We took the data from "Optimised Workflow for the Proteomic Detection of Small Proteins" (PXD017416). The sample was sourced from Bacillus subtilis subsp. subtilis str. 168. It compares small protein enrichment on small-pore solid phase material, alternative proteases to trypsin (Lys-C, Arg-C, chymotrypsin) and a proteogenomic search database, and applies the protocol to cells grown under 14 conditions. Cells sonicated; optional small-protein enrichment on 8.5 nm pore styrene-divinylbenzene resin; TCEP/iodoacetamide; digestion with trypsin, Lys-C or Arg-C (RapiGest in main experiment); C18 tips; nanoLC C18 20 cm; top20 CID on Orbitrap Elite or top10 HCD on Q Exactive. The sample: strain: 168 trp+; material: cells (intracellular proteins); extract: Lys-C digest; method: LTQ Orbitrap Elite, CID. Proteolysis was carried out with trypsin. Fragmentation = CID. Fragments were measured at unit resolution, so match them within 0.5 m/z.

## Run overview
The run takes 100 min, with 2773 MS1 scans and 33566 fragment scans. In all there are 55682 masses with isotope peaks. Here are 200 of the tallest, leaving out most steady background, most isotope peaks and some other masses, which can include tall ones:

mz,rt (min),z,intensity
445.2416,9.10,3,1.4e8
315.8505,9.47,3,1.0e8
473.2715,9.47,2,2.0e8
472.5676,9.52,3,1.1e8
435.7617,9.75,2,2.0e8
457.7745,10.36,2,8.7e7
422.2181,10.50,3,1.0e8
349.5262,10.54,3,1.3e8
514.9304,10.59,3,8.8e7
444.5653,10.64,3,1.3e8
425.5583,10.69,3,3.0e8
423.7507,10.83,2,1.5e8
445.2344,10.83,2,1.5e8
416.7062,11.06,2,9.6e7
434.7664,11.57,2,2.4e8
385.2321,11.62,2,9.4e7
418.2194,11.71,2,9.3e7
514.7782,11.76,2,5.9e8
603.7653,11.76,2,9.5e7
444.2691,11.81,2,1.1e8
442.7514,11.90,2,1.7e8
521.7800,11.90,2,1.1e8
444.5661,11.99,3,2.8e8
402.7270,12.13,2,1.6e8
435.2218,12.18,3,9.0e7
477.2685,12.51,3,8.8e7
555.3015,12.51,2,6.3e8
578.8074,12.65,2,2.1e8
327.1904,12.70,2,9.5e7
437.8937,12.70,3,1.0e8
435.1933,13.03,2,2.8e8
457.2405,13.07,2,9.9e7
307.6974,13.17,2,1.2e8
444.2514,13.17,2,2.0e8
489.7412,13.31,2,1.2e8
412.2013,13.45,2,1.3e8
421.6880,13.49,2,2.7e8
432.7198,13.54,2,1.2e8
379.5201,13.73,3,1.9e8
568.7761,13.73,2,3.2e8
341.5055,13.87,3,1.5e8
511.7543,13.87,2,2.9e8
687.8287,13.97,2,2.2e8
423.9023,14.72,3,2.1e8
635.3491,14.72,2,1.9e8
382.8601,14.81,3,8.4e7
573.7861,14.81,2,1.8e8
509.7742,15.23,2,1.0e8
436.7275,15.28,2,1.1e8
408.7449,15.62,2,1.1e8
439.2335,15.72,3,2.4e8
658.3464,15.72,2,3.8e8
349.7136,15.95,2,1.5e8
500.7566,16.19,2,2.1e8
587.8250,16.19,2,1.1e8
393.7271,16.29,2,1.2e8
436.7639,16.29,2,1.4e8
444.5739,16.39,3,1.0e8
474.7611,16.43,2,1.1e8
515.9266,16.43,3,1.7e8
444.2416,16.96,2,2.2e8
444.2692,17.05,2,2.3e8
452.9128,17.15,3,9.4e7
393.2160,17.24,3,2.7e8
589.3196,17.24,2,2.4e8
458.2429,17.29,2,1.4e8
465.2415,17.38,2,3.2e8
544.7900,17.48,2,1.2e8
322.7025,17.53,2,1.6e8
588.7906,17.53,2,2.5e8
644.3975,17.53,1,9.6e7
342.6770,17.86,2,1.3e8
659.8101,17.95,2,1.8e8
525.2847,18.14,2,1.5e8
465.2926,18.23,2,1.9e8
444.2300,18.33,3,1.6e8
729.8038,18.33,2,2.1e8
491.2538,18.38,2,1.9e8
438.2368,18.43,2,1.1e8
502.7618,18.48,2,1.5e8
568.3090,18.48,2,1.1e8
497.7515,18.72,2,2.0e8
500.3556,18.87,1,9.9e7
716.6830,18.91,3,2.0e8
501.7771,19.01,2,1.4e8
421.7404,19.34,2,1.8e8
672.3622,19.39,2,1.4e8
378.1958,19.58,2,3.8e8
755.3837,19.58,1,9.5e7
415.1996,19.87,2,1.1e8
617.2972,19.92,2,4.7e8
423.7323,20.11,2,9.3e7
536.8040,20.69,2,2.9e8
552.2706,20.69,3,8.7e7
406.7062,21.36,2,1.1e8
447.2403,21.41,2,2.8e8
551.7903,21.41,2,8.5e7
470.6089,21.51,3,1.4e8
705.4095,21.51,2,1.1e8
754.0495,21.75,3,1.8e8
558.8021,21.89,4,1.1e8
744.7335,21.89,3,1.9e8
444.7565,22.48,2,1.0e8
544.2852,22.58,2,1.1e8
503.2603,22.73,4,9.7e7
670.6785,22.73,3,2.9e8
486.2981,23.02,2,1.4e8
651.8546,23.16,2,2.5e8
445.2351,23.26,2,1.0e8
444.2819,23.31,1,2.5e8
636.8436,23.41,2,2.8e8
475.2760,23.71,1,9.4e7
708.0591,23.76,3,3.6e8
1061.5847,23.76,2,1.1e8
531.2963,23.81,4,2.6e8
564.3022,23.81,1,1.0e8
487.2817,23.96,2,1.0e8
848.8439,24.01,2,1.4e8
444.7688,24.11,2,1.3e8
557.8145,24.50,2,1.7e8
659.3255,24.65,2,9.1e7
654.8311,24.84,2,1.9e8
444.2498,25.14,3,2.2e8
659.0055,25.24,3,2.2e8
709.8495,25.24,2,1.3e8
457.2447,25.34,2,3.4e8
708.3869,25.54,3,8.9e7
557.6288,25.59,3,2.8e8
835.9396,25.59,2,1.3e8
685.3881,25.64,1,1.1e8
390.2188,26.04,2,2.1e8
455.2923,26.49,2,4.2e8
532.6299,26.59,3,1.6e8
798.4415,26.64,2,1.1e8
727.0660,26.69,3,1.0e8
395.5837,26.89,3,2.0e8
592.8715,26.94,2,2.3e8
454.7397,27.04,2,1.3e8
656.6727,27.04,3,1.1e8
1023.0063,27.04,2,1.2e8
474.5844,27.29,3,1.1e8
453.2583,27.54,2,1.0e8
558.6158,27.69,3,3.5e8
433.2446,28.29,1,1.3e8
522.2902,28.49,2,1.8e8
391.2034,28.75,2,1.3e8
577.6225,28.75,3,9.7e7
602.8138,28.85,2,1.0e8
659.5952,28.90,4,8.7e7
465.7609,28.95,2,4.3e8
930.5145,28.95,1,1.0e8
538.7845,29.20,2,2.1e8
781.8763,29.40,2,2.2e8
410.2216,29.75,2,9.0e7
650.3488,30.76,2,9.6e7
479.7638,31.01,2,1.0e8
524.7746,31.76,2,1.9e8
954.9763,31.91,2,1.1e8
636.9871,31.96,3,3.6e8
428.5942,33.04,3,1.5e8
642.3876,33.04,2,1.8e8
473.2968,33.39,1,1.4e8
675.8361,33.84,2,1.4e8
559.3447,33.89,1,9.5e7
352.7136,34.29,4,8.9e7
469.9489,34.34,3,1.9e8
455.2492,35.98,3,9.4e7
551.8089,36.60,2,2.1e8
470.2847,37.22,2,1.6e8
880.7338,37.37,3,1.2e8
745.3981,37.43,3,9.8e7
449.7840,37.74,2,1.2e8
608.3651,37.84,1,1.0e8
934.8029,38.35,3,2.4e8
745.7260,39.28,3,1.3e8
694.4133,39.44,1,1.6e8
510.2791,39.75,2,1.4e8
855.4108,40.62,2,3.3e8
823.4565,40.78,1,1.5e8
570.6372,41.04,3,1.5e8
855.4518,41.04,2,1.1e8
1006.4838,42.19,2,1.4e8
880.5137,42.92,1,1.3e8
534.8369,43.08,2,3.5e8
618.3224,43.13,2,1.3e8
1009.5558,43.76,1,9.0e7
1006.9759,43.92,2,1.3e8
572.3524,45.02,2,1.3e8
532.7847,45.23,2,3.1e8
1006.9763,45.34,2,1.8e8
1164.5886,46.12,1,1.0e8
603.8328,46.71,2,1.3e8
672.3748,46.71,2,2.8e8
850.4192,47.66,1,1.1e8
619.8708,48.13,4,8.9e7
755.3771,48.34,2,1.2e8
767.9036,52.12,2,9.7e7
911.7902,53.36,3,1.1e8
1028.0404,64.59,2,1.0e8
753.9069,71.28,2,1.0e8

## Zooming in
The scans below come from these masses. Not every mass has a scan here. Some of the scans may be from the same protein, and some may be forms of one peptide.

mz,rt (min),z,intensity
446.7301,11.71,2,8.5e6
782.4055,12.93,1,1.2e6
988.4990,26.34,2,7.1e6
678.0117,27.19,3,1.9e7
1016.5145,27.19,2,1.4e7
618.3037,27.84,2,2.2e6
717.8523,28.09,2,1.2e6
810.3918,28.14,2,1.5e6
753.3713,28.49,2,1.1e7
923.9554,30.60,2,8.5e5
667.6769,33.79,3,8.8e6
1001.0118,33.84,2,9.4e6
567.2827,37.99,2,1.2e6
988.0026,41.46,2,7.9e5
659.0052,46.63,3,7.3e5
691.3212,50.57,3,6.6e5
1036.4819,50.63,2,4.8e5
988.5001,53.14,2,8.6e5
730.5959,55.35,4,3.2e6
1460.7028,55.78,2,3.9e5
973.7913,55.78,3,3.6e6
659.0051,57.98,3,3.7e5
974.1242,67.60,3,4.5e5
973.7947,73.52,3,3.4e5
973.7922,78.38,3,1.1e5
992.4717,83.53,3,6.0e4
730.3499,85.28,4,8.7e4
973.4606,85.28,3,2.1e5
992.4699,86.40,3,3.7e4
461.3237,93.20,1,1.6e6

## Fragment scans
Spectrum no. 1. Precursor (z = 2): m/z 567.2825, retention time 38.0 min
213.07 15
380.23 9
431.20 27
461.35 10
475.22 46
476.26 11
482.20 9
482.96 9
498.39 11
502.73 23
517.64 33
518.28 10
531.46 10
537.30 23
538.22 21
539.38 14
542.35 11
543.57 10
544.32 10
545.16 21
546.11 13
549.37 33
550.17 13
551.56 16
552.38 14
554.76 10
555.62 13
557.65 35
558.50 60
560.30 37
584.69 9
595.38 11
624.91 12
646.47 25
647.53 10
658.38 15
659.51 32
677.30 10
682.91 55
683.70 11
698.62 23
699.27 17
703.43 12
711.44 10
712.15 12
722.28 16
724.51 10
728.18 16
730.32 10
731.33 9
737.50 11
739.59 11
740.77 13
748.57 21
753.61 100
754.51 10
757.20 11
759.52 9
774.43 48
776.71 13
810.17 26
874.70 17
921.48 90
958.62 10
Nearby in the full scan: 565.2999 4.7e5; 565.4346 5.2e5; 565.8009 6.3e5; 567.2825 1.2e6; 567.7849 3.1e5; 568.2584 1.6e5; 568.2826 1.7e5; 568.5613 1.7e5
Assigned peaks: 431.20 y4, 560.30 y5 +E, 659.51 y6 +V, 774.43 y7 +D, 921.48 y8 +F, 461.35 y8++, 213.07 b2 +(+26.02)-VS, 475.22 b4 +FD, 703.43 b6 +VE, 558.50 p-H2O++, 476.26 b4 iso1
Interpretation: (+26.02)-VSFDVEQGAR (confidence 70%); else anything else (confidence 30%)
Source protein: Cold shock protein CspC (cspC, P39158), if the peptide is right

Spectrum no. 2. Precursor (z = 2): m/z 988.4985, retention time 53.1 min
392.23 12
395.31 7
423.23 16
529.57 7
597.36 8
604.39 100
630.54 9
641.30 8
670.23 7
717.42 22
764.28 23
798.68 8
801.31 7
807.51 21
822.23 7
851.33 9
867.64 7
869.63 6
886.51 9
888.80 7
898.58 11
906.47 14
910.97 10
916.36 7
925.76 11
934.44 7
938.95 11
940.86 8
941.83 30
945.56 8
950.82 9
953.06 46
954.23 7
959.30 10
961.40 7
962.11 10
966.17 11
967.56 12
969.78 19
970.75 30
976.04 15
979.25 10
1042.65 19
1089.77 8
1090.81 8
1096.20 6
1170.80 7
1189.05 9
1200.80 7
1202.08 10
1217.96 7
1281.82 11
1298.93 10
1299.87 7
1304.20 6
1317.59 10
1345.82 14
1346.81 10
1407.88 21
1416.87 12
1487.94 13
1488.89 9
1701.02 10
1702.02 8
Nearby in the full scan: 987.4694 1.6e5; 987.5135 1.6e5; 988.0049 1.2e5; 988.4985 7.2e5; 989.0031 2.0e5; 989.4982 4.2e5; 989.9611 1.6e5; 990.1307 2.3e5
Assigned peaks: 630.54 y6, 886.51 y9 +GAQ, 1042.65 y10 +R, 1170.80 y12 +GA, 822.23 y16++, 938.95 y18++ +SF, 934.44 b9, 869.63 y9-NH3, 916.36 b9-H2O
Interpretation: VSFDVEQ(+0.98)GARGAQAANVQK (confidence 60%); else VSFDVEQGARGAQAANVQK at M+1 (confidence 30%)
A deamidated peptide is hard to tell from a heavier isotope of the unmodified one.
Source protein: Cold shock protein CspC (cspC, P39158)

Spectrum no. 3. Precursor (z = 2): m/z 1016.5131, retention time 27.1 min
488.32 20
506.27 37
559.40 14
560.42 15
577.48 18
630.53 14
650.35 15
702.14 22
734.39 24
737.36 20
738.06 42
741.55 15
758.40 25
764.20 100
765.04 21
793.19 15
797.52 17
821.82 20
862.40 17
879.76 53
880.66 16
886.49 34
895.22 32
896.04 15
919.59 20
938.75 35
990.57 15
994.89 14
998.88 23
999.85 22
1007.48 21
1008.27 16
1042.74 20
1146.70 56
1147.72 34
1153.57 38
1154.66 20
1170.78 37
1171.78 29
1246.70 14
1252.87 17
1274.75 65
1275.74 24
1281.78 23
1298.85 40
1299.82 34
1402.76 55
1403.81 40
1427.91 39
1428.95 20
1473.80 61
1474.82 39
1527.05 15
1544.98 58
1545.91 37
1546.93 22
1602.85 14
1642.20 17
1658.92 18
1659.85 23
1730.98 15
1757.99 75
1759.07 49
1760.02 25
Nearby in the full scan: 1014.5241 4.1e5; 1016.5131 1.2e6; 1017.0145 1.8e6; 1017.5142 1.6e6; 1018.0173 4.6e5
Assigned peaks: 559.40 y5, 630.53 y6 +A, 758.40 y7 +Q, 886.49 y9 +GA, 1042.74 y10 +R, 1170.78 y12 +GA, 1298.85 y13 +Q, 1427.91 y14 +E, 1527.05 y15 +V, 764.20 y15++, 821.82 y16++ +D, 895.22 y17++ +F, 938.75 y18++ +S, 506.27 b4, 734.39 b6 +VE, 862.40 b7 +Q, 919.59 b8 +G, 990.57 b9 +A, 1146.70 b10 +R, 1274.75 b12 +GA, 1402.76 b13 +Q, 702.14 b13++, 1473.80 b14 +A, 1544.98 b15 +A, 1658.92 b16 +N, 1757.99 b17 +V, 879.76 b17++, 741.55 y7-NH3, 1281.78 y13-NH3, 577.48 a5, 1246.70 a12, 488.32 b4-H2O or y4, 1007.48 p-H2O++, 1147.72 b10 iso1, 1171.78 y12 iso1, 1275.74 b12 iso1, 1299.82 y13 iso1, 1403.81 b13 iso1, 1428.95 y14 iso1, 1474.82 b14 iso1, 1545.91 b15 iso1, 1759.07 b17 iso1
Interpretation: (+57.02)-VSFDVEQGARGAQAANVQK (confidence 90%)
Source protein: Cold shock protein CspC (cspC, P39158)

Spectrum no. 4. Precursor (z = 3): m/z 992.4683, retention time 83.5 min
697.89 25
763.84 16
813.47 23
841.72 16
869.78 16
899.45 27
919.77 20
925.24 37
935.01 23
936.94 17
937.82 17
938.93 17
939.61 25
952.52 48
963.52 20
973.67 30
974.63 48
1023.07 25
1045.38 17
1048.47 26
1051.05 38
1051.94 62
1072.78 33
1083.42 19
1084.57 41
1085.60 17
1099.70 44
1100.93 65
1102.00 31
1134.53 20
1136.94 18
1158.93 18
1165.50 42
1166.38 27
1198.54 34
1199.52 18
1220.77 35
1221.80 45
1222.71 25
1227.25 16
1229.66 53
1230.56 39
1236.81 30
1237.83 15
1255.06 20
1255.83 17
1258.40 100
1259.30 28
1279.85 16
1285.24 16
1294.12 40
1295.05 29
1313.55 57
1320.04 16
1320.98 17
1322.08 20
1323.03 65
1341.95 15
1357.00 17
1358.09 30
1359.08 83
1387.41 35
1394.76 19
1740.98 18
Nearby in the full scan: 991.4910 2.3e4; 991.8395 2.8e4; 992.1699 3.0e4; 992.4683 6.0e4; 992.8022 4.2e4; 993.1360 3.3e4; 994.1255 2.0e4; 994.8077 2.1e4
Assigned peaks: 952.52 y9, 1099.70 y10 +F, 1236.81 y11 +H, 935.01 y17++, 1134.53 y20++ +REN, 1358.09 y24++, 1279.85 b11, 1394.76 b12 +D, 697.89 b12++, 1313.55 b23++, 1341.95 b24++ +G, 1237.83 y11 iso1
Interpretation: (+57.02)-GFGFIERENGDDVFVHFSAIQSDGFK (confidence 45%); else GFGFIE(+57.02)RENGDDVFVHFSAIQSDGFK (confidence 10%); else GFGFIERENGDD(+57.02)VFVHFSAIQSDGFK (confidence 5%); else anything else (confidence 40%)
Same sequence; the site is what is uncertain.
Source protein: Cold shock protein CspC (cspC, P39158), if the peptide is right

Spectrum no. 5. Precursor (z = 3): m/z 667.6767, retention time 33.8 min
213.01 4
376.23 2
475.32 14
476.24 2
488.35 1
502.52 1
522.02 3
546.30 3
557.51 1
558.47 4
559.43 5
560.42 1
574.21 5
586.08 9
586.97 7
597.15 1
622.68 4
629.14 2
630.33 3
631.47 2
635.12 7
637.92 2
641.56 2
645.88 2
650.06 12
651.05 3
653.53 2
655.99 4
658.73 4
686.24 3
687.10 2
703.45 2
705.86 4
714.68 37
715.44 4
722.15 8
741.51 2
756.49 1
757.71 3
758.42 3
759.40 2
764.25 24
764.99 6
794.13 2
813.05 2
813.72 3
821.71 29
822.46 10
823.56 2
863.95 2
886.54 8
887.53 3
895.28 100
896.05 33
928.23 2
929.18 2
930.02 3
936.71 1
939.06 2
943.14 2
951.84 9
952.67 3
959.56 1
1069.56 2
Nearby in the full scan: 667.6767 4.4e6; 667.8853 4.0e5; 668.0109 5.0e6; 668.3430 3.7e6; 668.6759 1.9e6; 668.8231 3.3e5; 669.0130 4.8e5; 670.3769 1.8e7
Compared with scan 3, this peptide measures about 31.00 Da lighter. The peaks in common include that scan's y5, y6, y7, y9, y15++, y16++ and y17++. Moved by the same mass: that scan's b4 to 475.32.
Assigned peaks: 559.43 y5, 630.33 y6 +A, 758.42 y7 +Q, 886.54 y9 +GA, 522.02 y10++ +R, 586.08 y12++ +GA, 650.06 y13++ +Q, 714.68 y14++ +E, 764.25 y15++ +V, 821.71 y16++ +D, 895.28 y17++ +F, 213.01 b2 +(+26.02)-VS, 475.32 b4 +FD, 574.21 b5 +V, 558.47 b10++, 722.15 b14++, 757.71 b15++ +A, 476.24 b4 iso1, 560.42 y5 iso1, 887.53 y9 iso1
Interpretation: (+26.02)-VSFDVEQGARGAQAANVQK (confidence 85%); else anything else (confidence 15%)
Source protein: Cold shock protein CspC (cspC, P39158)

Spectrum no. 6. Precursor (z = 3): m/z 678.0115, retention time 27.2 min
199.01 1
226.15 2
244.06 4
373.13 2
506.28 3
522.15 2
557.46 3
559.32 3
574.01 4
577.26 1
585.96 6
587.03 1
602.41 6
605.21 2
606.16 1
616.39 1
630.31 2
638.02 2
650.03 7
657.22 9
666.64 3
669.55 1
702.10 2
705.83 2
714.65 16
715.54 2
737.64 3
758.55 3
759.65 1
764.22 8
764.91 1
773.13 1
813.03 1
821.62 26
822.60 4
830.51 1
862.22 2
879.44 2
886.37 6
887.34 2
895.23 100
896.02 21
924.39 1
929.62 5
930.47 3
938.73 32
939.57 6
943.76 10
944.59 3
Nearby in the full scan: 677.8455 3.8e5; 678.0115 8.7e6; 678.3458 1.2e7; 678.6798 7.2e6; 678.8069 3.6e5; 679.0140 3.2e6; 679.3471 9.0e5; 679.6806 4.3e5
The same neutral mass as scan 3, at another charge and at about the same time. The peaks in common include scan 3's b4, b13++, y5, y7, y16++, y17++ and y18++.
Assigned peaks: 559.32 y5, 758.55 y7 +QA, 557.46 y11++, 585.96 y12++ +G, 650.03 y13++ +Q, 714.65 y14++ +E, 821.62 y16++ +DV, 895.23 y17++ +F, 938.73 y18++ +S, 244.06 b2 +(+57.02)-VS, 506.28 b4 +FD, 605.21 b5 +V, 574.01 b10++, 602.41 b11++ +G, 702.10 b13++ +AQ, 737.64 b14++ +A, 943.76 b18++, 929.62 y18-H2O++, 764.22 y15++ or b15-H2O++, 606.16 b5 iso1, 759.65 y7 iso1
Interpretation: (+57.02)-VSFDVEQGARGAQAANVQK (confidence 85%); else anything else (confidence 15%)
Source protein: Cold shock protein CspC (cspC, P39158)

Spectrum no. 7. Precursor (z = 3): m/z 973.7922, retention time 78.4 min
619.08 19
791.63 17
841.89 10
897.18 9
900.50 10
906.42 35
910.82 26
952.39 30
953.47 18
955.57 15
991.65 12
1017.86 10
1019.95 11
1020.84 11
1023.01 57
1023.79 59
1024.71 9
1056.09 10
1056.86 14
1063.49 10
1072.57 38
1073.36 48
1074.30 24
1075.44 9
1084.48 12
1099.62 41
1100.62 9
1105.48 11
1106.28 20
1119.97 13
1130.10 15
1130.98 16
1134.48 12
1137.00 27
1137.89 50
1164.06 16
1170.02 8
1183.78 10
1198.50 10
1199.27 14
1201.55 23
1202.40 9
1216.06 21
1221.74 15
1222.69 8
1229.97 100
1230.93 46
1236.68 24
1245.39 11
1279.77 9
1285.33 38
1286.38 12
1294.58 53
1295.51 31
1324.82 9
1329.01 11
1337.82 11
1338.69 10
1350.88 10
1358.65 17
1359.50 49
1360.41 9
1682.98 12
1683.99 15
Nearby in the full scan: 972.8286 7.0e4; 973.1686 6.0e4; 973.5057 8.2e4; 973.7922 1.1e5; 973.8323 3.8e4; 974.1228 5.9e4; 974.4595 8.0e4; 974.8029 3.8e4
Assigned peaks: 952.39 y9, 1099.62 y10 +F, 1236.68 y11 +H, 619.08 y11++, 791.63 y14++ +VFV, 906.42 y16++ +DD, 1683.99 b15, 1063.49 b19++, 1119.97 b20++ +I, 1285.33 b23++ +QSD, 953.47 y9 iso1, 1100.62 y10 iso1
Interpretation: GFGFIEREN(+0.98)GDDVFVHFSAIQSDGFK (confidence 30%); else anything else (confidence 70%)
Source protein: Cold shock protein CspC (cspC, P39158), if the peptide is right

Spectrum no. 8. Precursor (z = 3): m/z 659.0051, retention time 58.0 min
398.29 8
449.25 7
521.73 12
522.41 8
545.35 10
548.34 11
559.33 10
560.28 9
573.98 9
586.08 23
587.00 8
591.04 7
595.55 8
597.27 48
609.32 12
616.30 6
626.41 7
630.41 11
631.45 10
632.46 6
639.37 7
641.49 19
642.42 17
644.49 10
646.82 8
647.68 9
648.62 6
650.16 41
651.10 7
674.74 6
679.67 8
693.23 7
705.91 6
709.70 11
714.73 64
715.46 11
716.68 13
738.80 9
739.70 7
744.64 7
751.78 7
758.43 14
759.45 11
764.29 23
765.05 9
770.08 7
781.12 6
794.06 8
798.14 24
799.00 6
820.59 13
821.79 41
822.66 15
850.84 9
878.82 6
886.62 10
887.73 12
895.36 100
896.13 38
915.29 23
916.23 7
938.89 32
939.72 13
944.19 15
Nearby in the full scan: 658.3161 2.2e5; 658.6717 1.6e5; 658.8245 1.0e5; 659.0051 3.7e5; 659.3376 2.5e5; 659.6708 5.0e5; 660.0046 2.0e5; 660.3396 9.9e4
Relative to scan 3, this peptide measures about 57.02 Da lighter. Recurring here: that scan's y5, y6, y7, y15++, y16++, y17++ and y18++. Shifted by that mass, divided by the ion's charge: that scan's b4 to 449.25, b17++ to 850.84.
Assigned peaks: 559.33 y5, 630.41 y6 +A, 758.43 y7 +Q, 521.73 y10++ +RGA, 586.08 y12++ +GA, 650.16 y13++ +Q, 714.73 y14++ +E, 764.29 y15++ +V, 821.79 y16++ +D, 895.36 y17++ +F, 597.27 y17+++, 938.89 y18++ +S, 449.25 b4, 548.34 b5 +V, 545.35 b10++, 573.98 b11++ +G, 609.32 b12++ +A, 744.64 b15++ +QAA, 850.84 b17++ +NV
Interpretation: VSFDVEQGARGAQAANVQK (confidence 99%)
Source protein: Cold shock protein CspC (cspC, P39158)

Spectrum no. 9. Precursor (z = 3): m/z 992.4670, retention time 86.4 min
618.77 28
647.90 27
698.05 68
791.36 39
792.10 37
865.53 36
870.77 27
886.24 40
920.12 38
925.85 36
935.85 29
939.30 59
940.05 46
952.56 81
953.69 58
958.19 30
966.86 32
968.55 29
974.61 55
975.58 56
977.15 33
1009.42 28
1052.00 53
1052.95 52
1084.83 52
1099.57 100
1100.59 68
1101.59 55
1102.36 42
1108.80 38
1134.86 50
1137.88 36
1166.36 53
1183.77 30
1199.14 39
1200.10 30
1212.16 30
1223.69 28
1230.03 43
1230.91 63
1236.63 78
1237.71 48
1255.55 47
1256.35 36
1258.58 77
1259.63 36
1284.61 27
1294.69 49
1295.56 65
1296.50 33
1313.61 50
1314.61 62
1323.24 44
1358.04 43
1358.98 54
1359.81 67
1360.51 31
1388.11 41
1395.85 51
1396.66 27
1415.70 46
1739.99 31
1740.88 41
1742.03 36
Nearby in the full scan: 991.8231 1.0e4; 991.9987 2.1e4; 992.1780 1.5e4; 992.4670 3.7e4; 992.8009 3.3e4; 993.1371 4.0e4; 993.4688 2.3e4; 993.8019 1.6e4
Assigned peaks: 865.53 y8, 952.56 y9 +S, 1099.57 y10 +F, 1236.63 y11 +H, 618.77 y11++, 791.36 y14++ +VFV, 1134.86 y20++, 1199.14 y21++ +E, 1358.04 y24++ +GFI, 698.05 b12++, 870.77 b15++ +VFV, 939.30 b16++ +H, 1212.16 b21++, 1255.55 y22++ or b22++, 953.69 y9 iso1, 1100.59 y10 iso1, 1237.71 y11 iso1
Interpretation: (+57.02)-GFGFIERENGDDVFVHFSAIQSDGFK (confidence 30%); else anything else (confidence 70%)
Source protein: Cold shock protein CspC (cspC, P39158), if the peptide is right

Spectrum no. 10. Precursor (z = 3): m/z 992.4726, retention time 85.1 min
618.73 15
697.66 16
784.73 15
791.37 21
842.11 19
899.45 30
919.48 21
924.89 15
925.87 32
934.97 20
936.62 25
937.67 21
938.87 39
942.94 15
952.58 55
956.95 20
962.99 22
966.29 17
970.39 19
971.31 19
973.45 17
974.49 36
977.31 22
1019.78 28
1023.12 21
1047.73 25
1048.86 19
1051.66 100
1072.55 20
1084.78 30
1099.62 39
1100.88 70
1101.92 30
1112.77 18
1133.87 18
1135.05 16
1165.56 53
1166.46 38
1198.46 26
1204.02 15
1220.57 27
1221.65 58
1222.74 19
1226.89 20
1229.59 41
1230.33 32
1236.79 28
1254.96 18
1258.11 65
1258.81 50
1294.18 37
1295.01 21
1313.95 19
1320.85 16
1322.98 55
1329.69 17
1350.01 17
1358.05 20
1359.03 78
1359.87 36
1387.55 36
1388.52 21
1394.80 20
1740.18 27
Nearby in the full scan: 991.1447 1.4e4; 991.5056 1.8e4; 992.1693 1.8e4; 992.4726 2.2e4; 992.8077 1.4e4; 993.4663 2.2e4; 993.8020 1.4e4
Assigned peaks: 952.58 y9, 1099.62 y10 +F, 1236.79 y11 +H, 791.37 y14++ +VFV, 934.97 y17++ +GDD, 1358.05 y24++, 1394.80 b12, 938.87 b16++
Interpretation: (+57.02)-GFGFIERENGDDVFVHFSAIQSDGFK (confidence 15%); else GFGFIERENGDD(+57.02)VFVHFSAIQSDGFK (confidence 10%); else GFGFIERENGD(+57.02)DVFVHFSAIQSDGFK (confidence 5%); else GFGFIERE(+57.02)NGDDVFVHFSAIQSDGFK (confidence 5%); else anything else (confidence 65%)
Same sequence; the site is what is uncertain.
Source protein: Cold shock protein CspC (cspC, P39158), if the peptide is right

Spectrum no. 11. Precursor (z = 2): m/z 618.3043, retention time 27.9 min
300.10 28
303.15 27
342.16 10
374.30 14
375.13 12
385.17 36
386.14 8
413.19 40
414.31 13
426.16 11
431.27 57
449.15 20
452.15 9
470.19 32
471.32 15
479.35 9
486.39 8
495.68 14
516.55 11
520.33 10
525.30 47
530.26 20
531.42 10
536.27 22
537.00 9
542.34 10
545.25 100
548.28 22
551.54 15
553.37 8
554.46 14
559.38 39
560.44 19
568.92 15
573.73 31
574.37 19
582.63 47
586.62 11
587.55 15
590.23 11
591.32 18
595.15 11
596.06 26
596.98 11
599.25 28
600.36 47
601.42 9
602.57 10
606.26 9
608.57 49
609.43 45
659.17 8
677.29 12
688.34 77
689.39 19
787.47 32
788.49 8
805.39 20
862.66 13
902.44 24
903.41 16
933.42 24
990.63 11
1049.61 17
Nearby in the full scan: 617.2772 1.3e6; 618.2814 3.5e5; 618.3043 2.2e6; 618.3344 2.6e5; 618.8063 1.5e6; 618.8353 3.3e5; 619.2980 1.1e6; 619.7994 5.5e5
Compared with scan 8, this peptide measures about 739.40 Da lighter. Recurring here: scan 8's b4, b5 and b10++. Moved by the same mass, divided by the ion's charge: scan 8's y17++ to 525.30 (y10++ here), y18++ to 568.92 (y11++ here).
Assigned peaks: 303.15 y3 +RGA, 374.30 y4 +A, 431.27 y5 +G, 559.38 y6 +Q, 688.34 y7 +E, 787.47 y8 +V, 902.44 y9 +D, 1049.61 y10 +F, 525.30 y10++, 568.92 y11++ +S, 449.15 b4, 548.28 b5 +V, 677.29 b6 +E, 805.39 b7 +Q, 933.42 b9 +GA, 545.25 b10++ +R, 413.19 y5-H2O, 530.26 b5-H2O, 659.17 b6-H2O, 520.33 a5, 414.31 y5-H2O iso1, 560.44 y6 iso1, 689.39 y7 iso1, 788.49 y8 iso1, 903.41 y9 iso1
Interpretation: VSFDVEQGARGA (confidence 99%)
Source protein: Cold shock protein CspC (cspC, P39158)

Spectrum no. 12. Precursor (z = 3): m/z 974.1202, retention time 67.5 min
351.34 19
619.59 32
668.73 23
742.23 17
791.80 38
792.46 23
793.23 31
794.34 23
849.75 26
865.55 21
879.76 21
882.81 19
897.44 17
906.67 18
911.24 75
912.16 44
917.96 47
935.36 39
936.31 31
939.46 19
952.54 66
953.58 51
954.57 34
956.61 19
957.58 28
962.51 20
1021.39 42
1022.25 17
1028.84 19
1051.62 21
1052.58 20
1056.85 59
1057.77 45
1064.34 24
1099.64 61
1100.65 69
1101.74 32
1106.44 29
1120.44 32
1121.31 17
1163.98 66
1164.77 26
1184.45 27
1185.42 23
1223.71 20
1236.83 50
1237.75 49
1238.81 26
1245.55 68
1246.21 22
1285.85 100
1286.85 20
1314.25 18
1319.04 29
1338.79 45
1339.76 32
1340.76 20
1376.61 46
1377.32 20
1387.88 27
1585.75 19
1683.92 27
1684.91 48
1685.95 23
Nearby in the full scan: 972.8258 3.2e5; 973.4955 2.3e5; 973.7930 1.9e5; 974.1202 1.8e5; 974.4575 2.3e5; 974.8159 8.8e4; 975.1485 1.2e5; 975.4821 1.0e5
Assigned peaks: 351.34 y3 +GFK, 1100.65 y10, 619.59 y11++ +H, 791.80 y14++ +VFV, 849.75 y15++ +D, 935.36 y17++ +GD, 1051.62 b9, 1223.71 b11 +GD, 1338.79 b12 +D, 793.23 b14++ +VF, 1683.92 b15 +V, 911.24 b16++ +H, 1120.44 b20++, 1285.85 b23++ +Q(+0.98)SD, 1314.25 b24++ +G, 1387.88 b25++ +F, 1101.74 y10 iso1, 1339.76 b12 iso1
Interpretation: GFGFIEREN(+0.98)GDDVFVHFSAIQ(+0.98)SDGFK (confidence 80%); else anything else (confidence 20%)
Source protein: Cold shock protein CspC (cspC, P39158), if the peptide is right

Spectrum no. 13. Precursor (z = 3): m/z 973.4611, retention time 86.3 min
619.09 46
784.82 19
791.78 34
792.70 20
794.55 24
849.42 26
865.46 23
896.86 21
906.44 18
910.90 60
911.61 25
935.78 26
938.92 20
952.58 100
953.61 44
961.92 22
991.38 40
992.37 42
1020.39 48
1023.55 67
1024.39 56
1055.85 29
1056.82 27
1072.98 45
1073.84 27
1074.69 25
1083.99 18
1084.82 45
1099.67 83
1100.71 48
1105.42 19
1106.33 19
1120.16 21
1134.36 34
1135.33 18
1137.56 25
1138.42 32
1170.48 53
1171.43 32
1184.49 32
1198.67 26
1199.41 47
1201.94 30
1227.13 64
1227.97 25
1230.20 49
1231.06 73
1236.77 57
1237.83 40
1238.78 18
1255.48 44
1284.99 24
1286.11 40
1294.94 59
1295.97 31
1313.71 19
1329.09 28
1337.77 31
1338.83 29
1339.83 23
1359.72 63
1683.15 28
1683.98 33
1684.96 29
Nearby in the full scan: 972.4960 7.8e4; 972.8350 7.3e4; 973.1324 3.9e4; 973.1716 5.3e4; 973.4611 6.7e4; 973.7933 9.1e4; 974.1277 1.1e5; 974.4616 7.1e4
Assigned peaks: 794.55 y7, 865.46 y8 +A, 952.58 y9 +S, 1099.67 y10 +F, 1236.77 y11 +H, 619.09 y11++, 791.78 y14++ +VFV, 849.42 y15++ +D, 906.44 y16++ +D, 992.37 y18++ +NG, 1199.41 y21++ +ERE, 1255.48 y22++ +I, 1329.09 y23++ +F, 1337.77 b12, 910.90 b16++, 1227.13 b22++, 1284.99 b23++ +D, 953.61 y9 iso1, 1100.71 y10 iso1, 1237.83 y11 iso1, 1338.83 b12 iso1
Interpretation: GFGFIERENGDDVFVHFSAIQSDGFK (confidence 99%)
Source protein: Cold shock protein CspC (cspC, P39158)

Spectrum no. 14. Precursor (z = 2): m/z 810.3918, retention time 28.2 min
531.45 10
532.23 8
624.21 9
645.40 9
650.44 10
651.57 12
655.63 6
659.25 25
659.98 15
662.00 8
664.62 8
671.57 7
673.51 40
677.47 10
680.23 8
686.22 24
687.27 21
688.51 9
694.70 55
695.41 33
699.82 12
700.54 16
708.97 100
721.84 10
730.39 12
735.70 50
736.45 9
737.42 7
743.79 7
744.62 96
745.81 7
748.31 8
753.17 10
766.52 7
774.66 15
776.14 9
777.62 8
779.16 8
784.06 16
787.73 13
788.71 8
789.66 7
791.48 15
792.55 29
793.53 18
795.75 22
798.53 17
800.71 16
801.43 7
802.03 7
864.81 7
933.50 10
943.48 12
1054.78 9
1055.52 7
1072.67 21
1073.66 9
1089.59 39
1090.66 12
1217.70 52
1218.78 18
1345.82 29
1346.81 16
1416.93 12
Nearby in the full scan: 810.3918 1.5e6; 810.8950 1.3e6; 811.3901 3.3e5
Compared with scan 11, the neutral mass is about 384.17 Da heavier. Recurring here: scan 11's b6 and b9. Shifted by that mass: scan 11's y6 to 943.48 (y10 here), y7 to 1072.67 (y11 here).
Assigned peaks: 531.45 y6, 943.48 y10, 1072.67 y11 +E, 677.47 b6, 933.50 b9 +QGA, 1089.59 b10 +R, 1217.70 b12 +GA, 1345.82 b13 +Q, 673.51 b13++, 708.97 b14++ +A, 744.62 b15++ +A, 798.53 y9-NH3, 1055.52 y11-NH3, 659.25 b6-H2O, 777.62 a7, 801.43 p-H2O++, 1073.66 y11 iso1, 1090.66 b10 iso1, 1218.78 b12 iso1, 1346.81 b13 iso1
Interpretation: VSFDVEQGARGAQAAN (confidence 99%)
Source protein: Cold shock protein CspC (cspC, P39158)

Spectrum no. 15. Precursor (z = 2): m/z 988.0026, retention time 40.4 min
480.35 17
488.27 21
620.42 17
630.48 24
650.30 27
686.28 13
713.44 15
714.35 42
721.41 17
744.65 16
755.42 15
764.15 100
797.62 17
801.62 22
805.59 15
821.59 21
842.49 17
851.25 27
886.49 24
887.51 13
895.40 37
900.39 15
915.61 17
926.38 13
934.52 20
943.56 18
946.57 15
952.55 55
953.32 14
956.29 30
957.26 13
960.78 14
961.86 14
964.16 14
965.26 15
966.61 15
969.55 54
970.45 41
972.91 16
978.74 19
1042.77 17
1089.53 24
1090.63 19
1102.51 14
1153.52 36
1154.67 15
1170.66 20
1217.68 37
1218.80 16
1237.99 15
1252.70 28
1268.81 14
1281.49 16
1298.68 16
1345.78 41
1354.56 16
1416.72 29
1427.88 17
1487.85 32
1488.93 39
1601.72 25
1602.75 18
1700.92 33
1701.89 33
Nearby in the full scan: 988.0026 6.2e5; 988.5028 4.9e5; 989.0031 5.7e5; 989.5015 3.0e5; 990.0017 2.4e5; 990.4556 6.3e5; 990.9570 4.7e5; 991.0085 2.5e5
Same neutral mass as scan 8, in a different charge state, but 18 min earlier. Shared peaks include that scan's b15++, y6, y14++, y15++, y16++ and y17++.
Assigned peaks: 488.27 y4, 630.48 y6 +AA, 886.49 y9 +GAQ, 1042.77 y10 +R, 1170.66 y12 +GA, 1298.68 y13 +Q, 1427.88 y14 +E, 714.35 y14++, 764.15 y15++ +V, 821.59 y16++ +D, 895.40 y17++ +F, 805.59 b7, 1089.53 b10 +GAR, 1217.68 b12 +GA, 1345.78 b13 +Q, 1416.72 b14 +A, 1487.85 b15 +A, 744.65 b15++, 1601.72 b16 +N, 801.62 b16++, 1700.92 b17 +V, 887.51 y9 iso1, 1090.63 b10 iso1, 1218.80 b12 iso1, 1602.75 b16 iso1, 1701.89 b17 iso1
Interpretation: VSFDVEQGARGAQAANVQK (confidence 99%)
Source protein: Cold shock protein CspC (cspC, P39158)

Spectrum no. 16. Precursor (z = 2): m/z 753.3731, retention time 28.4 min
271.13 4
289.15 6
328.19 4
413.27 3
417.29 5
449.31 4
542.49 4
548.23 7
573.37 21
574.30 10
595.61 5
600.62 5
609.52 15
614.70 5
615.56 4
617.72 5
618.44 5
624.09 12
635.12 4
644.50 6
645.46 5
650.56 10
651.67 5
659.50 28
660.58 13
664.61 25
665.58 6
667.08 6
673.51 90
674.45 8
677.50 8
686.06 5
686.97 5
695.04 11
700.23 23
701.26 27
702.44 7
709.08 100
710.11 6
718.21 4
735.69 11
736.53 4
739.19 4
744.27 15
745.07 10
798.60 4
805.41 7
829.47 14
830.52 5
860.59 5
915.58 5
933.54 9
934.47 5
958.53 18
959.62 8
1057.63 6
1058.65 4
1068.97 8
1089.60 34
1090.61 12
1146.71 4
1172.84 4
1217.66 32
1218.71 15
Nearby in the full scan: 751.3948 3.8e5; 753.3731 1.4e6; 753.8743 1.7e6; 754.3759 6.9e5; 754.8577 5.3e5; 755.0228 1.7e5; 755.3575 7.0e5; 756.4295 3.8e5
Compared with scan 14, the neutral mass is about 114.04 Da lighter. Recurring here: scan 14's b6, b9, b10, b12, b13++ and b14++. Shifted by that mass: scan 14's y6 to 417.29 (y5 here), y10 to 829.47 (y9 here), y11 to 958.53 (y10 here).
Assigned peaks: 289.15 y3 +QAA, 417.29 y5 +GA, 573.37 y6 +R, 644.50 y7 +A, 829.47 y9 +QG, 958.53 y10 +E, 1057.63 y11 +V, 449.31 b4, 548.23 b5 +V, 677.50 b6 +E, 805.41 b7 +Q, 933.54 b9 +GA, 1089.60 b10 +R, 1146.71 b11 +G, 1217.66 b12 +A, 609.52 b12++, 673.51 b13++ +Q, 709.08 b14++ +A, 271.13 y3-H2O, 695.04 y14-H2O++, 659.50 b6-H2O, 915.58 b9-H2O, 744.27 p-H2O++, 574.30 y6 iso1, 660.58 b6-H2O iso1, 830.52 y9 iso1, 934.47 b9 iso1, 959.62 y10 iso1, 1058.65 y11 iso1, 1090.61 b10 iso1, 1218.71 b12 iso1
Interpretation: VSFDVEQGARGAQAA (confidence 99%)
Source protein: Cold shock protein CspC (cspC, P39158)

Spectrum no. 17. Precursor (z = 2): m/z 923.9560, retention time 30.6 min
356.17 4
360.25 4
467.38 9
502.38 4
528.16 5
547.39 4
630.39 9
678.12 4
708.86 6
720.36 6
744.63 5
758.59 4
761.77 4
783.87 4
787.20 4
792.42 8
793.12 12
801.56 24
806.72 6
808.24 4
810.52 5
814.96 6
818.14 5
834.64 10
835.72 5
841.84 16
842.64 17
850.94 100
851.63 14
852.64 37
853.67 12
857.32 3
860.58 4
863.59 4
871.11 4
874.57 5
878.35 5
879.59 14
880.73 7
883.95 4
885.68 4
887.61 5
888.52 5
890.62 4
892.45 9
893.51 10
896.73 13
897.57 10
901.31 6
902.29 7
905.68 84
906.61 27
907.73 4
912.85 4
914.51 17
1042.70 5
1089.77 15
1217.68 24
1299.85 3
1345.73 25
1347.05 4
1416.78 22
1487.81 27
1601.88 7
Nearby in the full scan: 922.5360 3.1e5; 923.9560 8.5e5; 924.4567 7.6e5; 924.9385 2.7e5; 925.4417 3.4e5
Compared with scan 15, this peptide measures about 128.09 Da lighter. Shared peaks include scan 15's b10, b12, b13, b14, b15, b16 and b16++. Shifted by that mass: that scan's y4 to 360.25 (y3 here), y6 to 502.38 (y5 here), y9 to 758.59 (y8 here), y10 to 914.51 (y9 here), y12 to 1042.70 (y11 here).
Assigned peaks: 360.25 y3 +NVQ, 502.38 y5 +AA, 630.39 y6 +Q, 758.59 y8 +GA, 914.51 y9 +R, 1042.70 y11 +GA, 1299.85 y13 +EQ, 874.57 y17++, 1089.77 b10, 1217.68 b12 +GA, 1345.73 b13 +Q, 1416.78 b14 +A, 1487.81 b15 +A, 1601.88 b16 +N, 801.56 b16++, 850.94 b17++ +V
Interpretation: VSFDVEQGARGAQAANVQ (confidence 99%)
Source protein: Cold shock protein CspC (cspC, P39158)

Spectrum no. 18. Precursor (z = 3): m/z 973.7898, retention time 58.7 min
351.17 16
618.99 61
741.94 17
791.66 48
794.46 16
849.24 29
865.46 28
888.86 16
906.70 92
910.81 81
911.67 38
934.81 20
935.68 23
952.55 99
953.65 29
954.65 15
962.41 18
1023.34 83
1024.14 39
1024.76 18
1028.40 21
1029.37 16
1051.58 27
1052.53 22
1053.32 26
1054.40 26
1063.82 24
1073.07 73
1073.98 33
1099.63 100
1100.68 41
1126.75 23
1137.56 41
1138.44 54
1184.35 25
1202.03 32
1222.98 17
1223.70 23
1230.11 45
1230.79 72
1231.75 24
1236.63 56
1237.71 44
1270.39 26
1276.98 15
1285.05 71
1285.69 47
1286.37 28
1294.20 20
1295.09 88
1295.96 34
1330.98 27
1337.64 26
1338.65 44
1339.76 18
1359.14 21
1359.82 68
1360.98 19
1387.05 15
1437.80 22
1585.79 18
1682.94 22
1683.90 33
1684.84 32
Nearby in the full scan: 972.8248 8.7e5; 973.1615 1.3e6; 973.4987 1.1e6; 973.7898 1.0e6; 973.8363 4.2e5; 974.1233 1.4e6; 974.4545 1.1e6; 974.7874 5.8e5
Relative to scan 13, the neutral mass is about 0.99 Da heavier. The peaks in common include that scan's y8, y9, y10, y11, y11++, y14++, y15++ and y16++.
Assigned peaks: 351.17 y3 +GFK, 794.46 y7, 865.46 y8 +A, 952.55 y9 +S, 1099.63 y10 +F, 1236.63 y11 +H, 618.99 y11++, 741.94 y13++ +FV, 791.66 y14++ +V, 849.24 y15++ +D, 906.70 y16++ +D, 1051.58 b9, 1223.70 b11 +GD, 1338.65 b12 +D, 1437.80 b13 +V, 1683.90 b15 +FV, 910.81 b16++ +H, 1028.40 b18++ +FS, 1063.82 b19++ +A, 1184.35 b21++ +IQ, 1285.05 b23++ +SD, 1387.05 b25++ +GF, 953.65 y9 iso1, 1052.53 b9 iso1, 1100.68 y10 iso1, 1237.71 y11 iso1, 1339.76 b12 iso1, 1684.84 b15 iso1
Interpretation: GFGFIEREN(+0.98)GDDVFVHFSAIQSDGFK (confidence 85%); else anything else (confidence 15%)
Source protein: Cold shock protein CspC (cspC, P39158)

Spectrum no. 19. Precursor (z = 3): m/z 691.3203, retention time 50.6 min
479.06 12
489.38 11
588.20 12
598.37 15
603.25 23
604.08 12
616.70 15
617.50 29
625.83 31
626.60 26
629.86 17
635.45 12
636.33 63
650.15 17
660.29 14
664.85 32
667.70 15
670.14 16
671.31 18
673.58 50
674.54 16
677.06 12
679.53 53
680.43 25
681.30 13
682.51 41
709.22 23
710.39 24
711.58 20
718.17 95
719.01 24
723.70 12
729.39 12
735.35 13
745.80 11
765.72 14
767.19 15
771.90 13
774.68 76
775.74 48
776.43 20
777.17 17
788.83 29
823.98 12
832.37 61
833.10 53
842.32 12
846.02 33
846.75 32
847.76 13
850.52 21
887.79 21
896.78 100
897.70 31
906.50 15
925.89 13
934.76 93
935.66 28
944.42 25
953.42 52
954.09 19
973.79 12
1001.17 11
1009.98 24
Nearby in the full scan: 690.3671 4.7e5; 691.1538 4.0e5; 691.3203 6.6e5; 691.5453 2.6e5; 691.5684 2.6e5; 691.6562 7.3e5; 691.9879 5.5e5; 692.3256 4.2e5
Assigned peaks: 489.38 y4, 636.33 y5 +F, 735.35 y6 +V, 850.52 y7 +D, 832.37 y14++, 934.76 y16++ +GF
Interpretation: GFGFIERENGDDVFVHFS (confidence 99%)
Source protein: Cold shock protein CspC (cspC, P39158)

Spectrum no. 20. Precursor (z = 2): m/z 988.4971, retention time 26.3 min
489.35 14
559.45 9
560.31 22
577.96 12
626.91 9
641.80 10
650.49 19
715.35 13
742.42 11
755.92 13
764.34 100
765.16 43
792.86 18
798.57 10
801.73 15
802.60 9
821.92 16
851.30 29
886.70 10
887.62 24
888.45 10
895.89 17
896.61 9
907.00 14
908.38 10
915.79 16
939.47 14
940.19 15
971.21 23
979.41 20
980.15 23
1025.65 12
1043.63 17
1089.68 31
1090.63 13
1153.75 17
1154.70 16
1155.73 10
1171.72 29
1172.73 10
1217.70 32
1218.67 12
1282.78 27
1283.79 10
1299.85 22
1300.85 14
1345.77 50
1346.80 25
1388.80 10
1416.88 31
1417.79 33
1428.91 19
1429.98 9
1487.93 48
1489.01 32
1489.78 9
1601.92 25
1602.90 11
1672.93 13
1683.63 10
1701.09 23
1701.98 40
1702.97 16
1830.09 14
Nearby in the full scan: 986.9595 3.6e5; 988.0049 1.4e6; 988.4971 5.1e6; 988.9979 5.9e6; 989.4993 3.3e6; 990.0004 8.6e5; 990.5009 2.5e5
Compared with scan 15, this peptide measures about 0.99 Da heavier. Shared peaks include that scan's b10, b12, b13, b14, b15 and y15++.
Assigned peaks: 489.35 y4, 560.31 y5 +A, 887.62 y9, 1043.63 y10 +R, 1171.72 y12 +GA, 1299.85 y13 +Q, 650.49 y13++, 1428.91 y14 +E, 764.34 y15++ +V, 1089.68 b10, 1217.70 b12 +GA, 1345.77 b13 +Q, 1416.88 b14 +A, 1487.93 b15 +A, 1701.98 b17 +N(+0.98)V, 1830.09 b18 +Q, 915.79 b18++, 742.42 y7-NH3, 1025.65 y10-H2O, 1153.75 y12-H2O, 1282.78 y13-NH3, 1388.80 a14, 888.45 y9 iso1, 1090.63 b10 iso1, 1172.73 y12 iso1, 1218.67 b12 iso1, 1283.79 y13-NH3 iso1, 1300.85 y13 iso1, 1346.80 b13 iso1, 1417.79 b14 iso1, 1429.98 y14 iso1, 1489.01 b15 iso1, 1702.97 b17 iso1
Interpretation: VSFDVEQGARGAQAAN(+0.98)VQK (confidence 50%); else VSFDVEQGARGAQAANVQ(+0.98)K (confidence 30%); else VSFDVEQGARGAQ(+0.98)AANVQK (confidence 15%)
Same sequence; the site is what is uncertain.
Source protein: Cold shock protein CspC (cspC, P39158)

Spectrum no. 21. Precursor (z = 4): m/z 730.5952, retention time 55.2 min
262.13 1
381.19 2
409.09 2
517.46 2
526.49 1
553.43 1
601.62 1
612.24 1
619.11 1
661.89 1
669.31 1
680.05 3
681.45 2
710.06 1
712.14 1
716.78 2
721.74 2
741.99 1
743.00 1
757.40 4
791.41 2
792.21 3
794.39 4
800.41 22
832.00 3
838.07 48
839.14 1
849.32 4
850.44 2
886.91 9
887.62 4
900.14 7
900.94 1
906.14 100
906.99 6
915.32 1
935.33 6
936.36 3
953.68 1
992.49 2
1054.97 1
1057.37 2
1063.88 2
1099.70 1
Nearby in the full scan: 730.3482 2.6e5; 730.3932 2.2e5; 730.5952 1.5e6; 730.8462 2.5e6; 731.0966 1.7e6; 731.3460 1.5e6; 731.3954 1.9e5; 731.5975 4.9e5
Compared with scan 13, this peptide measures about 0.99 Da heavier. Recurring here: scan 13's y7, y15++ and y18++.
Assigned peaks: 794.39 y7, 849.32 y15++, 992.49 y18++ +N(+0.98)GD, 800.41 y21+++ +ERE, 838.07 y22+++ +I, 886.91 y23+++ +F, 906.14 y24+++ or y16++
Interpretation: GFGFIEREN(+0.98)GDDVFVHFSAIQSDGFK (confidence 90%)
Source protein: Cold shock protein CspC (cspC, P39158)

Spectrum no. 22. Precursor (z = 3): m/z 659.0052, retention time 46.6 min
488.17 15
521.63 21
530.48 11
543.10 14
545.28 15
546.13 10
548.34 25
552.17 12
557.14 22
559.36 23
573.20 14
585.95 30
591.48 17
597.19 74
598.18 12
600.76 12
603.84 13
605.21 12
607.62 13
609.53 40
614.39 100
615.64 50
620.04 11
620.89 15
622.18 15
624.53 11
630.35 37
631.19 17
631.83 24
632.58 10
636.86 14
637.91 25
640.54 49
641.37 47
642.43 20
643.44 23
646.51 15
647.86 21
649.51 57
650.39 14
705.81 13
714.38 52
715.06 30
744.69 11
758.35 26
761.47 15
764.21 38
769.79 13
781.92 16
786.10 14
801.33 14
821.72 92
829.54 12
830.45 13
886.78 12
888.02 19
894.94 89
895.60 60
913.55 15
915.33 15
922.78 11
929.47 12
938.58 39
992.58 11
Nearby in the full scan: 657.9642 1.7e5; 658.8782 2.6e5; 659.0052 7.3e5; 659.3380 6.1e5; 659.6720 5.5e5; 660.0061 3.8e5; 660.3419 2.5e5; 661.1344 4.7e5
Same precursor as scan 8, but 11 min earlier. Shared peaks include that scan's y7, y12++, y14++, y15++, y16++, y17++, y17+++ and y18++.
Assigned peaks: 488.17 y4, 559.36 y5 +A, 630.35 y6 +A, 758.35 y7 +Q, 829.54 y8 +A, 585.95 y12++, 714.38 y14++ +EQ, 764.21 y15++ +V, 821.72 y16++ +D, 894.94 y17++ +F, 597.19 y17+++, 938.58 y18++ +S, 545.28 b10++, 609.53 b12++ +GA, 744.69 b15++ +QAA, 801.33 b16++ +N, 631.19 y6 iso1
Interpretation: VSFDVEQGARGAQAANVQK (confidence 99%)
Source protein: Cold shock protein CspC (cspC, P39158)

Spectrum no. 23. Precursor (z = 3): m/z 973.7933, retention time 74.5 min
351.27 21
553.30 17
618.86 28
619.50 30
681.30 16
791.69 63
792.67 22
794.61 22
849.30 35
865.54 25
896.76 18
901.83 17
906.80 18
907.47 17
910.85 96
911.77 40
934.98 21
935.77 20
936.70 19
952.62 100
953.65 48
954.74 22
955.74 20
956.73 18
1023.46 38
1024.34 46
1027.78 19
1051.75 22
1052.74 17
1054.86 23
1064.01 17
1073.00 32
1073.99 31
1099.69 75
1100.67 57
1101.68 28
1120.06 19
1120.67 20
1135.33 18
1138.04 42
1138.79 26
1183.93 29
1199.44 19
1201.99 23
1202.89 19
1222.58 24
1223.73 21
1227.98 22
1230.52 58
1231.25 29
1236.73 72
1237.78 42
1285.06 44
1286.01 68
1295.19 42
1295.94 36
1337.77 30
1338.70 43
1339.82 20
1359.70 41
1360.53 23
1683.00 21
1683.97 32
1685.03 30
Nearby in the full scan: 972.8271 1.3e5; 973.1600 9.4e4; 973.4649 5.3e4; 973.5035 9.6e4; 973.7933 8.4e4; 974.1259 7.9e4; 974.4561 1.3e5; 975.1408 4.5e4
The same precursor as scan 18, but 16 min later. The peaks in common include that scan's y8, y9, y10, y11, y11++, y14++, y15++ and y16++.
Assigned peaks: 351.27 y3 +GFK, 553.30 y5 +SD, 681.30 y6 +Q, 794.61 y7 +I, 865.54 y8 +A, 952.62 y9 +S, 1099.69 y10 +F, 1236.73 y11 +H, 618.86 y11++, 791.69 y14++ +VFV, 849.30 y15++ +D, 906.80 y16++ +D, 934.98 y17++ +G, 1135.33 y20++ +REN(+0.98), 1051.75 b9, 1338.70 b12 +GDD, 1683.97 b15 +VFV, 910.85 b16++ +H, 1120.06 b20++, 1227.98 b22++ +QS, 1285.06 b23++ +D, 953.65 y9 iso1, 1052.74 b9 iso1, 1100.67 y10 iso1, 1237.78 y11 iso1, 1339.82 b12 iso1, 1685.03 b15 iso1
Interpretation: GFGFIEREN(+0.98)GDDVFVHFSAIQSDGFK (confidence 90%)
Source protein: Cold shock protein CspC (cspC, P39158)

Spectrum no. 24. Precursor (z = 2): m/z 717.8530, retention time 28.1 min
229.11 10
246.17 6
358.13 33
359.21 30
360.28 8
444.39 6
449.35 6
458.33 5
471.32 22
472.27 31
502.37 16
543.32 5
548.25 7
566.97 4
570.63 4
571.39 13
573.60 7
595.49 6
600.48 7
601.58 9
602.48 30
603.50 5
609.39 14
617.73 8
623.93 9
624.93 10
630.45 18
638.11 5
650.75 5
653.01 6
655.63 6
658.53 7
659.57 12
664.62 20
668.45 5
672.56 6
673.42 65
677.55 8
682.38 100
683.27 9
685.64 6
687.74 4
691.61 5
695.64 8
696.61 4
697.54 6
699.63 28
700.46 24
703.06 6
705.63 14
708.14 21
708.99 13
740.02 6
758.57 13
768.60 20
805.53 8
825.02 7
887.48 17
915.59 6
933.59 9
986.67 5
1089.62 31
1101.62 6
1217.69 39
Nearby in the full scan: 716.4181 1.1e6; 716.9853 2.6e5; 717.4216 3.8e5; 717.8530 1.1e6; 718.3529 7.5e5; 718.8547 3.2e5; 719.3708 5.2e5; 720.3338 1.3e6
Compared with scan 16, the neutral mass is about 71.04 Da lighter. Shared peaks include scan 16's b5, b6, b7, b9, b10, b12, b12++ and b13++. Shifted by that mass: that scan's y6 to 502.37 (y5 here), y9 to 758.57 (y8 here), y10 to 887.48 (y9 here), y11 to 986.67 (y10 here).
Assigned peaks: 502.37 y5, 630.45 y7 +GA, 758.57 y8 +Q, 887.48 y9 +E, 444.39 y9++, 986.67 y10 +V, 1101.62 y11 +D, 624.93 y12++ +F, 668.45 y13++ +S, 449.35 b4, 548.25 b5 +V, 677.55 b6 +E, 805.53 b7 +Q, 933.59 b9 +GA, 1089.62 b10 +R, 1217.69 b12 +GA, 609.39 b12++, 673.42 b13++ +Q, 915.59 b9-H2O, 659.57 y13-H2O++ or b6-H2O
Interpretation: VSFDVEQGARGAQA (confidence 99%)
Source protein: Cold shock protein CspC (cspC, P39158)

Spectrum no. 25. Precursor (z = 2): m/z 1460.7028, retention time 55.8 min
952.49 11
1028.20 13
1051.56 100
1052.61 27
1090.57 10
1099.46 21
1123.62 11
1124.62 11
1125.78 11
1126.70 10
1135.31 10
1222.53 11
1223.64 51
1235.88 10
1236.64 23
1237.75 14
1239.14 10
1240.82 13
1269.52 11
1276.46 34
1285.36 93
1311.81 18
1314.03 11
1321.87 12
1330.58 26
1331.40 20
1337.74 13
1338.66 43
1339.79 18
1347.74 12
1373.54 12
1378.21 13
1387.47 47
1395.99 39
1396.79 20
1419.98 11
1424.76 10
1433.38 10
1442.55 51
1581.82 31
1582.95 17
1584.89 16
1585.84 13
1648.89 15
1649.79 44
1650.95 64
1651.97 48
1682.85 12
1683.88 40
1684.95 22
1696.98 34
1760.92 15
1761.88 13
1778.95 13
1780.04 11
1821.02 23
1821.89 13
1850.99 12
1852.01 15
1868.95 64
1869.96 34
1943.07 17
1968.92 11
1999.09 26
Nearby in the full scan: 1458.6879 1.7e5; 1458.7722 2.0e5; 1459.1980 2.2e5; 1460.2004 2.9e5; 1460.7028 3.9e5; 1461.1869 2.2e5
Assigned peaks: 952.49 y9, 1236.64 y11 +HF, 1581.82 y14 +VFV, 1696.98 y15 +D, 1868.95 y17 +GD, 1135.31 y20++ +REN(+0.98), 1051.56 b9, 1223.64 b11 +GD, 1338.66 b12 +D, 1584.89 b14 +VF, 1683.88 b15 +V, 1821.02 b16 +H, 1028.20 b18++ +FS, 1285.36 b23++, 1387.47 b25++ +GF, 1850.99 y17-H2O, 1090.57 b10-H2O, 1052.61 b9 iso1, 1237.75 y11 iso1, 1339.79 b12 iso1, 1582.95 y14 iso1, 1585.84 b14 iso1, 1684.95 b15 iso1, 1821.89 b16 iso1, 1869.96 y17 iso1
Interpretation: GFGFIEREN(+0.98)GDDVFVHFSAIQSDGFK at M+1 (confidence 65%); else anything else (confidence 35%)
Source protein: Cold shock protein CspC (cspC, P39158), if the peptide is right

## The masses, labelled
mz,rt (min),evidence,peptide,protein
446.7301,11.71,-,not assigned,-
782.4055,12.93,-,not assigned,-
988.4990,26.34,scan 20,VSFDVEQGARGAQAAN(+0.98)VQK (site uncertain),cspC
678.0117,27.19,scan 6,(+57.02)-VSFDVEQGARGAQAANVQK,cspC
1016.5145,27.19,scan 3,(+57.02)-VSFDVEQGARGAQAANVQK,cspC
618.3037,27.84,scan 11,VSFDVEQGARGA,cspC
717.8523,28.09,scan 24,VSFDVEQGARGAQA,cspC
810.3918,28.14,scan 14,VSFDVEQGARGAQAAN,cspC
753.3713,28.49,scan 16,VSFDVEQGARGAQAA,cspC
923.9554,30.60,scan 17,VSFDVEQGARGAQAANVQ,cspC
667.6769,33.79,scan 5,(+26.02)-VSFDVEQGARGAQAANVQK,cspC
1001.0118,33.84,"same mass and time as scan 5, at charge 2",(+26.02)-VSFDVEQGARGAQAANVQK,cspC
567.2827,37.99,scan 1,(+26.02)-VSFDVEQGAR (uncertain),"cspC, if the peptide is right"
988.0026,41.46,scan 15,VSFDVEQGARGAQAANVQK,cspC
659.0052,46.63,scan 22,VSFDVEQGARGAQAANVQK,cspC
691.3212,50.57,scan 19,GFGFIERENGDDVFVHFS,cspC
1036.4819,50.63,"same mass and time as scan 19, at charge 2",GFGFIERENGDDVFVHFS,cspC
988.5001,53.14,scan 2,VSFDVEQ(+0.98)GARGAQAANVQK (uncertain),cspC
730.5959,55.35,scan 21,GFGFIEREN(+0.98)GDDVFVHFSAIQSDGFK,cspC
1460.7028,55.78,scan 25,GFGFIEREN(+0.98)GDDVFVHFSAIQSDGFK at M+1 (uncertain),"cspC, if the peptide is right"
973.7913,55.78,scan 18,GFGFIEREN(+0.98)GDDVFVHFSAIQSDGFK,cspC
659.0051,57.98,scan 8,VSFDVEQGARGAQAANVQK,cspC
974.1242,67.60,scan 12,GFGFIEREN(+0.98)GDDVFVHFSAIQ(+0.98)SDGFK (uncertain),"cspC, if the peptide is right"
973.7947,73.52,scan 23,GFGFIEREN(+0.98)GDDVFVHFSAIQSDGFK,cspC
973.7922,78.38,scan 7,GFGFIEREN(+0.98)GDDVFVHFSAIQSDGFK (only a guess),"cspC, if the peptide is right"
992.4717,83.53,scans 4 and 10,(+57.02)-GFGFIERENGDDVFVHFSAIQSDGFK (only a guess),"cspC, if the peptide is right"
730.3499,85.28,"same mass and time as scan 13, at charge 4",GFGFIERENGDDVFVHFSAIQSDGFK,cspC
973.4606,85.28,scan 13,GFGFIERENGDDVFVHFSAIQSDGFK,cspC
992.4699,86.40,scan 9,(+57.02)-GFGFIERENGDDVFVHFSAIQSDGFK (only a guess),"cspC, if the peptide is right"
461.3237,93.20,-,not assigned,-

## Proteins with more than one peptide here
- Scans 2, 3, 5, 6, 8, 11, 13, 14, 15, 16, 17, 18, 19, 20, 21, 22, 23 and 24: 8 peptides of Cold shock protein CspC (cspC, P39158). These scans cover residues 14-39 and 47-65 of its 66 residues. Scans 1, 4, 7, 9, 10, 12 and 25 may belong here too.